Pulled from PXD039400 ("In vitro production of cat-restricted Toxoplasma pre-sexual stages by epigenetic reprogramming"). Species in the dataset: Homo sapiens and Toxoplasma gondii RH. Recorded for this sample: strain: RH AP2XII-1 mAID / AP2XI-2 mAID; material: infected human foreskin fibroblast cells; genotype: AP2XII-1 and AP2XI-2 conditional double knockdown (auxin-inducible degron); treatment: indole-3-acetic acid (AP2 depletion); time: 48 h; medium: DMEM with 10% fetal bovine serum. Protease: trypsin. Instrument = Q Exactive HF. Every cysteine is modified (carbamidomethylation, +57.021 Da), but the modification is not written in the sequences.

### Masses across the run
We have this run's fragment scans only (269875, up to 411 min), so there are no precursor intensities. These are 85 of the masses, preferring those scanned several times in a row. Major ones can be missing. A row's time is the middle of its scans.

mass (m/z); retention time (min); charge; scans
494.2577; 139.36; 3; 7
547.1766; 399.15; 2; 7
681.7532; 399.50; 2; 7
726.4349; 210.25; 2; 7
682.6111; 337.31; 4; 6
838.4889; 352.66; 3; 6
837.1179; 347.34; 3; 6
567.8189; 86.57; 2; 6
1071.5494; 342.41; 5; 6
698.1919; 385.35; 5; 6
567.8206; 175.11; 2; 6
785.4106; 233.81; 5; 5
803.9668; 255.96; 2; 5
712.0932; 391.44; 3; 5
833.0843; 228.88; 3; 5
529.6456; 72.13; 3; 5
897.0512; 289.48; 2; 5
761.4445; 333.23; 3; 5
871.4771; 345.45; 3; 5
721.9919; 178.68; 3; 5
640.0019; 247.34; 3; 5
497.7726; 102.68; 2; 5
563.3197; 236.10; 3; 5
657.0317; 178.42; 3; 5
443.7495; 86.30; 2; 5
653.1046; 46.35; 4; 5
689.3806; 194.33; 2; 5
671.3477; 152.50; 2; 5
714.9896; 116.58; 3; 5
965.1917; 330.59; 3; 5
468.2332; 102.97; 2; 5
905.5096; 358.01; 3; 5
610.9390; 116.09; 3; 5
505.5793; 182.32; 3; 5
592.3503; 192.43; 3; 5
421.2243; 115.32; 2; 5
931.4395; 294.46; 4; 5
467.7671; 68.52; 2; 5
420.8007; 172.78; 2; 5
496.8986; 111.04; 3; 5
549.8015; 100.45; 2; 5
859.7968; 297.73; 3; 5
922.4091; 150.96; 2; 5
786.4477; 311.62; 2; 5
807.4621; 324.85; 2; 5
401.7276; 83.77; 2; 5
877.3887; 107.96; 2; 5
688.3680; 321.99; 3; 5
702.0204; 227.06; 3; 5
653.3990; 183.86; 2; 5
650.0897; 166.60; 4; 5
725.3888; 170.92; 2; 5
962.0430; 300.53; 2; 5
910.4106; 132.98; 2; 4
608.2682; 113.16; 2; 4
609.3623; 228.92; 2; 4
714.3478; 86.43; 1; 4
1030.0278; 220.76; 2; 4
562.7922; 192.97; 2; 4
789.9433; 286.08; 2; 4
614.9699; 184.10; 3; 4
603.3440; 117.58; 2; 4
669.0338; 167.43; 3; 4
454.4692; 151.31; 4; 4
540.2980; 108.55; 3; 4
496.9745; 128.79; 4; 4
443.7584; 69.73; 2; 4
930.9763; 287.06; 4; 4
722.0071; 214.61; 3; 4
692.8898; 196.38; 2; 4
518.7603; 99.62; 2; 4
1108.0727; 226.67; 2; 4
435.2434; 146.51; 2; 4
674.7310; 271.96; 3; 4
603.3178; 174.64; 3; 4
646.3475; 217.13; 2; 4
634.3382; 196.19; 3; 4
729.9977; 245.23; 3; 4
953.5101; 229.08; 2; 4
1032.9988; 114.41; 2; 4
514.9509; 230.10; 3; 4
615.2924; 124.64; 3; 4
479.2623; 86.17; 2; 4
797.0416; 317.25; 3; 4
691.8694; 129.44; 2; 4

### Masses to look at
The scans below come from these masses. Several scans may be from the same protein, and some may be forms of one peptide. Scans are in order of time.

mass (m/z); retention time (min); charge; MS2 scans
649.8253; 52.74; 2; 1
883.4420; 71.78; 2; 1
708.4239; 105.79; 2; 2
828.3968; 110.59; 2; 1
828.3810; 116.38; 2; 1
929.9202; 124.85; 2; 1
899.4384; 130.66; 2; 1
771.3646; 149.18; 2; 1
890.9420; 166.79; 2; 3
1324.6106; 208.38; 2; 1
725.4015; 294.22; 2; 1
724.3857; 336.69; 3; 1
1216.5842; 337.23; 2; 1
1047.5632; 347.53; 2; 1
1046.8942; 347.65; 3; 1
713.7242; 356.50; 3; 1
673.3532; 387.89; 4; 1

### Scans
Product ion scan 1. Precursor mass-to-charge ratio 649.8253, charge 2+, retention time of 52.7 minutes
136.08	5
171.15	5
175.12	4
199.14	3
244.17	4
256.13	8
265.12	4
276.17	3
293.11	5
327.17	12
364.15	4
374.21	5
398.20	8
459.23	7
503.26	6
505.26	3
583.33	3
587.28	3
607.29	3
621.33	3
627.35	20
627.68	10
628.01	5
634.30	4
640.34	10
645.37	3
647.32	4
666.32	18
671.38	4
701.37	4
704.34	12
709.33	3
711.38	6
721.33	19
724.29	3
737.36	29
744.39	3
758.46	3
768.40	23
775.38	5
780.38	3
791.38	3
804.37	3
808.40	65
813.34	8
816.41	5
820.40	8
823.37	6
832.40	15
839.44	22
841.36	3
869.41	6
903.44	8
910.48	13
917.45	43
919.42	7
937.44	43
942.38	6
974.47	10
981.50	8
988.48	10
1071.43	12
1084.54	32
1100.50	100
Fragment assignments: y_9 (1100.50) | y_7 (808.40) | y_8 (937.44) | y_6 (737.36) | y_5 (666.32) | y_8-18 (919.42) | y_4 (503.26) | Y immonium (136.08) | a_2 (171.15) | internal YE (293.11) | y_3 (374.21) | y_1 (175.12) | internal YEA (364.15) | internal YE-28 (265.12) | b_2 (199.14) | y_7-17 (791.38)
Peptide: VVYEAAYEAQR, very strong
From: Xaa-Pro dipeptidase (BN1205_022240, V4Z6N6, Toxoplasma gondii)

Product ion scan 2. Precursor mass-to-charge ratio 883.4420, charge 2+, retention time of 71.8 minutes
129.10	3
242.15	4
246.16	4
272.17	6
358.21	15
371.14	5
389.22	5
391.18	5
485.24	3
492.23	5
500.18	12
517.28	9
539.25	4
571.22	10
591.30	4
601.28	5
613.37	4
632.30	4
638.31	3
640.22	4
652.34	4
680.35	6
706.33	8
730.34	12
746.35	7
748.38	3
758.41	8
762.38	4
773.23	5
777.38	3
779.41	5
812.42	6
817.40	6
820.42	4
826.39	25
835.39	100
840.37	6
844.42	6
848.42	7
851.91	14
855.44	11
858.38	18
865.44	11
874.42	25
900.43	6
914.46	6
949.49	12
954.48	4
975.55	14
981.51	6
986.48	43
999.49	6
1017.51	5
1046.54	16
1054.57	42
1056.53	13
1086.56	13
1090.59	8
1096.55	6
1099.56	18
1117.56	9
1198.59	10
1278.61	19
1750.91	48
Fragment assignments: precursor-18^2 (874.42) | y_10 (1086.56) | y_5 (517.28) | b_10-17 (1117.56) | y_7 (746.35) | b_6 (680.35) | b_7 (779.41) | y_2 (246.16) | b_7-17 (762.38) | y_6 (632.30) | y_9-18^2 (485.24)
Peptide: TDIVNHVLQNN(deam)GVDAR, very weak
From: Amine-terminal region of chorein, A TM vesicle-mediated sorter (BN1205_091770, A0A125YS52, Toxoplasma gondii), if the peptide is right

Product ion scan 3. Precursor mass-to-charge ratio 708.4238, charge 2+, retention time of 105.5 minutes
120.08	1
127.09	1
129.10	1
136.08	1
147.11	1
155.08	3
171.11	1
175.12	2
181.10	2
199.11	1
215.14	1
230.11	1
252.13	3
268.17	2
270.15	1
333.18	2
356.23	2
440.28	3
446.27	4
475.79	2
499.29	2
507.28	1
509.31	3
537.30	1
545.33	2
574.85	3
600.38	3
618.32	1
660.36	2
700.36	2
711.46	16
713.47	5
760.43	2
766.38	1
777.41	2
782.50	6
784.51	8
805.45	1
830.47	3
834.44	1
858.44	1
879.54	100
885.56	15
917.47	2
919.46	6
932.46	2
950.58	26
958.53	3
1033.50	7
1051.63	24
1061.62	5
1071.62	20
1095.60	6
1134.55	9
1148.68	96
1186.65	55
Fragment assignments: y_8 (879.54) | y_11 (1148.68) | y_9 (950.58) | y_10 (1051.63) | y_6 (711.46) | internal PTA-18 (252.13) | y_11^2 (574.85) | a_6 (509.31) | b_2 (155.08) | y_8^2 (440.28) | y_9^2 (475.79) | y_1 (175.12) | y_3-17 (356.23) | internal PT-18 (181.10) | b_3 (268.17) | internal PTA (270.15) | internal PT (199.11) | b_6 (537.30) | a_2 (127.09)
Peptide: GPIPTAPAPQIVVR, very strong
From: Mitotic checkpoint protein BUB3, putative (BN1205_006410, B9PQ50, Toxoplasma gondii)
Another precursor seems to contribute: GLLTNDCVVIGEK [z=2] - y_1 (147.11) | b_2 (171.11) | y_3 (333.18) | b_5 (499.29) | y_5 (545.33) | y_8 (919.46) | y_9 (1033.50) | y_10 (1134.55)

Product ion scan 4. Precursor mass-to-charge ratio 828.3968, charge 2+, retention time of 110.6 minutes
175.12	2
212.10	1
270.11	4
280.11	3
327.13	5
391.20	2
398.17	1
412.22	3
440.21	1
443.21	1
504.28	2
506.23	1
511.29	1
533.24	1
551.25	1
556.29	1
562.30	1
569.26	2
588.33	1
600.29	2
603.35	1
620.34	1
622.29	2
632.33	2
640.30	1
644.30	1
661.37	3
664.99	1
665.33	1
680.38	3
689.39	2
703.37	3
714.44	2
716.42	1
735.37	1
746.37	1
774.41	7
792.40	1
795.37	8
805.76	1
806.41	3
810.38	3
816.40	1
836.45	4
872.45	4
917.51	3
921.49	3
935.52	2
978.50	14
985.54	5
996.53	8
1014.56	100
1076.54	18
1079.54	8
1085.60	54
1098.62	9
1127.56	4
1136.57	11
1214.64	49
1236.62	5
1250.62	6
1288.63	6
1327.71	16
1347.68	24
Fragment assignments: y_14 (1347.68) | y_10 (978.50) | y_12 (1136.57) | y_11 (1079.54) | y_8 (774.41) | y_13 (1250.62) | y_7 (703.37) | a_2 (280.11) | y_9 (921.49) | y_1 (175.12) | y_6 (632.33) | y_14-18^2 (665.33)
Peptide: CFPNGTGFAAASIEGR isolated at M+1, strong
From: Mitotic checkpoint protein BUB3, putative (BN1205_006410, B9PQ50, Toxoplasma gondii)

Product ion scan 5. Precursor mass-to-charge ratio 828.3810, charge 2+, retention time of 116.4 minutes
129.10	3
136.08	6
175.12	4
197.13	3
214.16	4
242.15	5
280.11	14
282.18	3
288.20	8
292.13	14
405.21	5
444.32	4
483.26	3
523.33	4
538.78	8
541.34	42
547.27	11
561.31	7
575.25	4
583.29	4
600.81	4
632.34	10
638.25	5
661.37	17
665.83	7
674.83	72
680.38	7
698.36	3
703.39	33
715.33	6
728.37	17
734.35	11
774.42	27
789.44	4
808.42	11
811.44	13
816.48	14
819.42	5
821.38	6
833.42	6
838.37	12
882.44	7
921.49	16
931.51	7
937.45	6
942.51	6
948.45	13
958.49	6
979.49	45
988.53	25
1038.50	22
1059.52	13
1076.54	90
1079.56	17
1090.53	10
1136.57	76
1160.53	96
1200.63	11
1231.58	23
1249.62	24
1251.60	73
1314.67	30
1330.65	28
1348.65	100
Fragment assignments: y_14 (1348.65) | y_12 (1136.57) | y_13 (1251.60) | y_14^2 (674.83) | y_14-18 (1330.65) | y_8 (774.42) | y_11 (1079.56) | y_9 (921.49) | a_2 (280.11) | y_6 (632.34) | y_5 (561.31) | y_14-18^2 (665.83) | y_1 (175.12)
Peptide: CFPN(deam)GTGFAAASIEGR, moderate
From: Mitotic checkpoint protein BUB3, putative (BN1205_006410, B9PQ50, Toxoplasma gondii), if the peptide is right

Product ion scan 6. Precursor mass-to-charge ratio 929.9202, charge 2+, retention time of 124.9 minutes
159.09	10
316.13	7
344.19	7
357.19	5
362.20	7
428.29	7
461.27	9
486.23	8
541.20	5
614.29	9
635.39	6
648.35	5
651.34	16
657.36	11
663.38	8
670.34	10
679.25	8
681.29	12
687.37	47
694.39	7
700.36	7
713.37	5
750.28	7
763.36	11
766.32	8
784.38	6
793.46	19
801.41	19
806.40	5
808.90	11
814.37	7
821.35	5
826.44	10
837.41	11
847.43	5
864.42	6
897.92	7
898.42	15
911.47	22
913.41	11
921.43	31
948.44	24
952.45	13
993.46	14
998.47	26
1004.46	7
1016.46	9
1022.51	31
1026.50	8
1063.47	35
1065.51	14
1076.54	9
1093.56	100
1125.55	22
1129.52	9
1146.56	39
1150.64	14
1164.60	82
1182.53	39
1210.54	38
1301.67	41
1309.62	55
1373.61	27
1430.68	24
Fragment assignments: y_6 (687.37) | y_10 (1210.54) | y_9 (1063.47) | y_11 (1373.61) | y_8 (948.44) | y_7 (801.41) | precursor-64^2+i (898.42) | y_6-17 (670.34) | W immonium (159.09) | y_4 (461.27) | b_4 (486.23) | precursor-64^2 (897.92) | y_3 (362.20) | y_3-18 (344.19) | y_7-17 (784.38) | b_3 (357.19)
Peptide: VAWEYFDM(ox)NPEVQSK, very strong
From: Mitotic checkpoint protein BUB3, putative (BN1205_006410, B9PQ50, Toxoplasma gondii)

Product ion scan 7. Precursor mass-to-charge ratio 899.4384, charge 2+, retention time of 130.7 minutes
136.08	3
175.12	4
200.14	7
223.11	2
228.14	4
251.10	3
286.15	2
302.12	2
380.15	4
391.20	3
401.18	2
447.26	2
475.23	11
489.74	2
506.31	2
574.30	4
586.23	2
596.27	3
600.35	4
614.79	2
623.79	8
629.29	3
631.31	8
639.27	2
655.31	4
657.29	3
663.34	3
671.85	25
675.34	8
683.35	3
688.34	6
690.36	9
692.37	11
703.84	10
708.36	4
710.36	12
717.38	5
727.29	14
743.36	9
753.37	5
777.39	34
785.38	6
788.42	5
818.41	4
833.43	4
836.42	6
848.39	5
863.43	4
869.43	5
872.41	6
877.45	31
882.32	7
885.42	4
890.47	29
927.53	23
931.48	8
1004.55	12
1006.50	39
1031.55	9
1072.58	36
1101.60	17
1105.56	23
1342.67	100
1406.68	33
Fragment assignments: y_13-64 (1342.67) | y_9 (1006.50) | y_13 (1406.68) | y_8 (877.45) | y_13-64^2 (671.85) | y_10 (1105.56) | y_6 (692.37) | y_13^2 (703.84) | y_6-17 (675.34) | a_2 (200.14) | y_14^2 (785.38) | y_14-64^2 (753.37) | y_1 (175.12) | y_12^2 (655.31) | b_2 (228.14) | b_3 (391.20) | Y immonium (136.08) | y_4 (506.31) | internal PGM(ox) (302.12)
Peptide: NIYPGM(ox)VEGQGEALFR isolated at M+1, strong; NIYP(ox)GMVEGQGEALFR isolated at M+1, very weak
From: Xaa-Pro dipeptidase (BN1205_022240, V4Z6N6, Toxoplasma gondii)

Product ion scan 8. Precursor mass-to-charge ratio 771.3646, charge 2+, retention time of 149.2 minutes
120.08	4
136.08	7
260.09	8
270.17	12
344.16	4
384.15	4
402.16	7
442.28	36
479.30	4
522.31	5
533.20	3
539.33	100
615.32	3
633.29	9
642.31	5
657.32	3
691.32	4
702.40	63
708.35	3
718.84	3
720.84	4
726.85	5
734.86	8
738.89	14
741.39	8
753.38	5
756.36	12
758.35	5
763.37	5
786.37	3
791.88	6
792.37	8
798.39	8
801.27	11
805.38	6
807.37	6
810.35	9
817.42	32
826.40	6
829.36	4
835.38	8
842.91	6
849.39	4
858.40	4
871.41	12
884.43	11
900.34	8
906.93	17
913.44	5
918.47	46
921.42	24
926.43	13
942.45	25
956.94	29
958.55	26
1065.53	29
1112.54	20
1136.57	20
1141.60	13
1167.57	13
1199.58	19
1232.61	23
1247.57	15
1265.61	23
Fragment assignments: no ion series assigned
Peptide: not identified

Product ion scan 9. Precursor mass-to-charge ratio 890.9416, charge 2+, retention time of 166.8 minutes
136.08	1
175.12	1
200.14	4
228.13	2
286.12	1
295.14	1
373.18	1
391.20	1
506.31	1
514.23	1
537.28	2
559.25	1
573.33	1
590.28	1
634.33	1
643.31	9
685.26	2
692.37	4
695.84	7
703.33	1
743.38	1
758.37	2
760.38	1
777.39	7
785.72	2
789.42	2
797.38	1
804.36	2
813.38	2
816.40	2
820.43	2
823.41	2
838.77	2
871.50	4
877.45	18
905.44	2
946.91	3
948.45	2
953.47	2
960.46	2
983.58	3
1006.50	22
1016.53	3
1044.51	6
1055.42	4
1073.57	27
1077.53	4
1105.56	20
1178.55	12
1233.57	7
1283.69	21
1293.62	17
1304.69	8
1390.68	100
Fragment assignments: y_13 (1390.68) | y_9 (1006.50) | y_10 (1105.56) | y_8 (877.45) | y_12 (1293.62) | y_13^2 (695.84) | a_2 (200.14) | y_6 (692.37) | b_2 (228.13) | y_7 (820.43) | internal PGMVE (514.23) | b_3 (391.20) | y_1 (175.12) | y_4 (506.31) | Y immonium (136.08) | internal PGM (286.12) | b_3-18 (373.18)
Peptide: NIYPGMVEGQGEALFR, very strong
From: Xaa-Pro dipeptidase (BN1205_022240, V4Z6N6, Toxoplasma gondii)

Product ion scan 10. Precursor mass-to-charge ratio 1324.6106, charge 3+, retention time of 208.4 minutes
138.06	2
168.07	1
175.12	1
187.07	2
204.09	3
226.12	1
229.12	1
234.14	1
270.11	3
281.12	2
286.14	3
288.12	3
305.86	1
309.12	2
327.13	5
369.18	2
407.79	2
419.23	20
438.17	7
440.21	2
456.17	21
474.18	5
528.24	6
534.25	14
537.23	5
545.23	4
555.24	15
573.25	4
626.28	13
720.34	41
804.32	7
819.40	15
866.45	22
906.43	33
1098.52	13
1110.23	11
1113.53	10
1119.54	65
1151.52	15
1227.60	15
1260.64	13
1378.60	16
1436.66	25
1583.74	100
Fragment assignments: y_31^2 (1583.74) | y_11 (1119.54) | y_6 (720.34) | y_8 (906.43) | b_5-18 (456.17) | y_4 (419.23) | b_6-18 (555.24) | y_7 (819.40) | y_5 (534.25) | b_7-18 (626.28) | b_8 (804.32) | b_5 (474.18) | b_4-18 (327.13) | b_6 (573.25) | internal GEV (286.14) | b_3 (288.12) | b_3-18 (270.11) | b_2 (187.07) | internal PQ (226.12) | internal EV (229.12) | y_2 (234.14)
Peptide: EGTGEVACPVNALSFHPQYGTFATGGSDGGVSVWDGQSK isolated at M+2, strong
From: Mitotic checkpoint protein BUB3, putative (BN1205_006410, B9PQ50, Toxoplasma gondii)

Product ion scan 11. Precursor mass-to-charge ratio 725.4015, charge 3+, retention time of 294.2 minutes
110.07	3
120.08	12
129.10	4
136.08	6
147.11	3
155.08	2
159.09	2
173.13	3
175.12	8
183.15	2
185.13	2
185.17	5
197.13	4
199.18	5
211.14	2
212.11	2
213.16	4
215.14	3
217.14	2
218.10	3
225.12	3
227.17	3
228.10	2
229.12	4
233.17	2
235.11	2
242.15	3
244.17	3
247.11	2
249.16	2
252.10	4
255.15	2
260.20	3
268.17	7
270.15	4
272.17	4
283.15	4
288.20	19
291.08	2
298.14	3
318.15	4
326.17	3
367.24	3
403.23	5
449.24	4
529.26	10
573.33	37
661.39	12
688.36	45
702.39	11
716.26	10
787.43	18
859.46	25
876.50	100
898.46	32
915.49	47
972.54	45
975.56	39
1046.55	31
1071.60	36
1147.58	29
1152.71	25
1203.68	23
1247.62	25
Fragment assignments: y_8 (915.49) | y_6 (688.36) | y_5 (573.33) | y_8-17 (898.46) | y_9 (1046.55) | y_10 (1147.58) | y_2 (288.20) | y_7 (787.43) | b_6 (661.39) | y_1 (175.12) | internal LPG (268.17) | Y immonium (136.08) | a_2 (185.17) | y_3 (403.23) | y_8-18^2 (449.24) | b_2 (213.16) | internal PGIV (367.24)
Peptide: LVYTALPGIVTMQVDGLDIR, very strong
From: Amine-terminal region of chorein, A TM vesicle-mediated sorter (BN1205_091770, A0A125YS52, Toxoplasma gondii)

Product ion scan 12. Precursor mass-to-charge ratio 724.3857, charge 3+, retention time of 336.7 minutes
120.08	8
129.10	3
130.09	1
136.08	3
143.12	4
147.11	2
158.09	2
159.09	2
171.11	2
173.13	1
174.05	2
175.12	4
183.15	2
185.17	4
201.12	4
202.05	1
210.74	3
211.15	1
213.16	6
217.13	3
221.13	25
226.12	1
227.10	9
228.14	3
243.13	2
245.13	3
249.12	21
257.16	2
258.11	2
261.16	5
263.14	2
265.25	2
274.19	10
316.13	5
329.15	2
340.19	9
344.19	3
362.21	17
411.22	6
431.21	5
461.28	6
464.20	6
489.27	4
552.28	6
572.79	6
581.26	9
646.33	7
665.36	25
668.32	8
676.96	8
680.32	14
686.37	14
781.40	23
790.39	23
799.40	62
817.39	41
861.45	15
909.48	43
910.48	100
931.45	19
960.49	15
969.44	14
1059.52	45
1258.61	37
Fragment assignments: y_13^2 (799.40) | y_8 (1059.52) | y_6 (817.39) | y_10 (1258.61) | a_2 (221.13) | y_13-18^2 (790.39) | b_2 (249.12) | b_3 (362.21) | y_5 (680.32) | internal PE (227.10) | internal IPE (340.19) | y_4 (581.26) | F immonium (120.08) | internal LV (213.16) | b_4 (461.28) | internal PELA (411.22) | internal FL (261.16) | internal LV-28 (185.17) | y_1-18 (129.10) | b_3-18 (344.19) | y_1 (147.11) | internal AQE (329.15) | internal IP-28 (183.15) | internal QE (258.11) | W immonium (159.09) | y_1-17 (130.09) | internal IP (211.15)
Peptide: TFLVIPELAQELHVW(diox)TDK, strong
From: Cytosolic purine 5'-nucleotidase (NT5C2, P49902, Homo sapiens)

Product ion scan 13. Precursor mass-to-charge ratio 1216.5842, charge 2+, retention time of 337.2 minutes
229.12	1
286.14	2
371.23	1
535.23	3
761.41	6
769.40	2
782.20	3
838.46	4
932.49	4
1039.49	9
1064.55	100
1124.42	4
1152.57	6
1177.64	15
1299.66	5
Fragment assignments: y_8 (1039.49) | y_9 (1152.57) | y_6 (761.41) | y_10 (1299.66) | y_4 (535.23) | b_3 (286.14) | b_2 (229.12)
Peptide: DLGISSIDDSQFLYDLLAECR isolated at M+2, strong
From: Xaa-Pro dipeptidase (BN1205_022240, V4Z6N6, Toxoplasma gondii)

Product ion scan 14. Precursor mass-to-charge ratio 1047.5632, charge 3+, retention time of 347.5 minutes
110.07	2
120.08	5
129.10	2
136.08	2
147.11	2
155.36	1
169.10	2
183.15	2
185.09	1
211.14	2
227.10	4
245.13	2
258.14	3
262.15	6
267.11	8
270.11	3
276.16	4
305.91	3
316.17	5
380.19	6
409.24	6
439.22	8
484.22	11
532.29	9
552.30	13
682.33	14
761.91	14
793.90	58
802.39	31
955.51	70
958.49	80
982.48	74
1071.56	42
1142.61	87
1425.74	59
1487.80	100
Fragment assignments: y_10 (1142.61) | y_8 (958.49) | b_10 (955.51) | y_9 (1071.56) | y_6 (802.39) | y_4 (552.30) | y_3 (439.22) | F immonium (120.08) | internal PAF (316.17) | y_2 (276.16) | y_2-18 (258.14) | a_2 (183.15) | Y immonium (136.08) | y_1-18 (129.10) | internal FP (245.13) | internal PA (169.10) | b_2 (211.14) | y_1 (147.11) | internal PS (185.09)
Peptide: LPAFPTSVAALAFNPSGNQLAIGVSYLYEK isolated at M+2, strong
From: Mitotic checkpoint protein BUB3, putative (BN1205_006410, B9PQ50, Toxoplasma gondii)

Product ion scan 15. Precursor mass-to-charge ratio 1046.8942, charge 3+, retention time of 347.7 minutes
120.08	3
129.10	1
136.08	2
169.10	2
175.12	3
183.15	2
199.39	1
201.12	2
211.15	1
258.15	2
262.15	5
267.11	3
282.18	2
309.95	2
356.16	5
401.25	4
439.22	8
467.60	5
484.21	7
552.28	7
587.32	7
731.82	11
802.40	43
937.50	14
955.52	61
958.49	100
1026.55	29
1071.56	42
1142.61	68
Fragment assignments: y_8 (958.49) | y_10 (1142.61) | b_10 (955.52) | y_6 (802.40) | y_9 (1071.56) | b_10-18 (937.50) | y_3 (439.22) | internal PSGNQ (484.21) | internal NPSG (356.16) | F immonium (120.08) | Y immonium (136.08) | b_3 (282.18) | a_2 (183.15) | internal PA (169.10) | y_2-18 (258.15) | y_1-18 (129.10) | b_2 (211.15)
Peptide: LPAFPTSVAALAFNPSGNQLAIGVSYLYEK, strong
From: Mitotic checkpoint protein BUB3, putative (BN1205_006410, B9PQ50, Toxoplasma gondii)

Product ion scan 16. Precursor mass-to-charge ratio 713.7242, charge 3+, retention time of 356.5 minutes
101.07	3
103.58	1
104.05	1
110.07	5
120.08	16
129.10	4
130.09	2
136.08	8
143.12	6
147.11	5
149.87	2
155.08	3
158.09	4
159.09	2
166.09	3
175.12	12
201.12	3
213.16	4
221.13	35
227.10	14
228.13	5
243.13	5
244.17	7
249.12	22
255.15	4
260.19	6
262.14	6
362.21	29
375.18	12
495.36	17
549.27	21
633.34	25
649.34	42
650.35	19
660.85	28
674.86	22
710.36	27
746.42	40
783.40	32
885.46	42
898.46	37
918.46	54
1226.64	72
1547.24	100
Compared with scan 12, the neutral mass is about 31.98 Da lighter. Shared peaks include that scan's b_2, b_3 and y_1. Shifted by that mass, divided by the ion's charge: scan 12's y_4 to 549.27, y_13^2 to 783.40.
Fragment assignments: b_13^2 (746.42) | y_7 (898.46) | a_2 (221.13) | y_13^2 (783.40) | b_3 (362.21) | b_2 (249.12) | y_4 (549.27) | F immonium (120.08) | y_2 (262.14) | H immonium (110.07) | y_1 (147.11) | y_1-18 (129.10) | Q immonium (101.07) | W immonium (159.09) | y_1-17 (130.09)
Peptide: TFLVIPELAQELHVWTDK, strong
From: Cytosolic purine 5'-nucleotidase (NT5C2, P49902, Homo sapiens)

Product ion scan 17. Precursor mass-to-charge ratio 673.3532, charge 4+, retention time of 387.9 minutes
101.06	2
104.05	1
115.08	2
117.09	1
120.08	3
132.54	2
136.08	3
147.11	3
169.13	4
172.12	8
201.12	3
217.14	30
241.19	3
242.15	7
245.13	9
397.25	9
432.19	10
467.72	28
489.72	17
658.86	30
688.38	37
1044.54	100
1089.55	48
Fragment assignments: no ion series assigned
Peptide: unidentified

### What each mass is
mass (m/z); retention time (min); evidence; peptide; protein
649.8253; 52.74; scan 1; VVYEAAYEAQR; Xaa-Pro dipeptidase (V4Z6N6)
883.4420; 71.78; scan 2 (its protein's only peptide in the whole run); TDIVNHVLQNN(deam)GVDAR (only a guess); Amine-terminal region of chorein, A TM vesicle-mediated sorter (A0A125YS52), if the peptide is right (rests on one peptide)
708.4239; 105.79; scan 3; GPIPTAPAPQIVVR; Mitotic checkpoint protein BUB3, putative (B9PQ50)
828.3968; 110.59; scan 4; CFPNGTGFAAASIEGR isolated at M+1; Mitotic checkpoint protein BUB3, putative (B9PQ50)
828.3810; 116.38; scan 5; CFPN(deam)GTGFAAASIEGR (uncertain); Mitotic checkpoint protein BUB3, putative (B9PQ50), if the peptide is right
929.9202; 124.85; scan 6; VAWEYFDM(ox)NPEVQSK; Mitotic checkpoint protein BUB3, putative (B9PQ50)
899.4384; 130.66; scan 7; NIYPGM(ox)VEGQGEALFR isolated at M+1 (site uncertain); Xaa-Pro dipeptidase (V4Z6N6)
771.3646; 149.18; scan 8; not assigned; -
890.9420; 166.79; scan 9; NIYPGMVEGQGEALFR; Xaa-Pro dipeptidase (V4Z6N6)
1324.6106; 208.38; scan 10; EGTGEVACPVNALSFHPQYGTFATGGSDGGVSVWDGQSK isolated at M+2; Mitotic checkpoint protein BUB3, putative (B9PQ50)
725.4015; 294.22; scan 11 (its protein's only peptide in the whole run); LVYTALPGIVTMQVDGLDIR; Amine-terminal region of chorein, A TM vesicle-mediated sorter (A0A125YS52) (rests on one peptide)
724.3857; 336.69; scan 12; TFLVIPELAQELHVW(diox)TDK; NT5C2
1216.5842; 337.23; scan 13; DLGISSIDDSQFLYDLLAECR isolated at M+2; Xaa-Pro dipeptidase (V4Z6N6)
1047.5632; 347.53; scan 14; LPAFPTSVAALAFNPSGNQLAIGVSYLYEK isolated at M+2; Mitotic checkpoint protein BUB3, putative (B9PQ50)
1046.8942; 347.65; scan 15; LPAFPTSVAALAFNPSGNQLAIGVSYLYEK; Mitotic checkpoint protein BUB3, putative (B9PQ50)
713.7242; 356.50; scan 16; TFLVIPELAQELHVWTDK; NT5C2
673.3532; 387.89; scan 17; not assigned; -

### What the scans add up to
- Scans 1, 7, 9 and 13: 3 peptides of Xaa-Pro dipeptidase (BN1205_022240, V4Z6N6, Toxoplasma gondii). These scans cover residues 262-282, 310-325 and 402-412 of its 599 residues.
- Scans 3, 4, 6, 10, 14 and 15: 5 peptides of Mitotic checkpoint protein BUB3, putative (BN1205_006410, B9PQ50, Toxoplasma gondii). These scans cover residues 190-220, 231-269 and 275-318 of its 332 residues. Scan 5 may belong here too.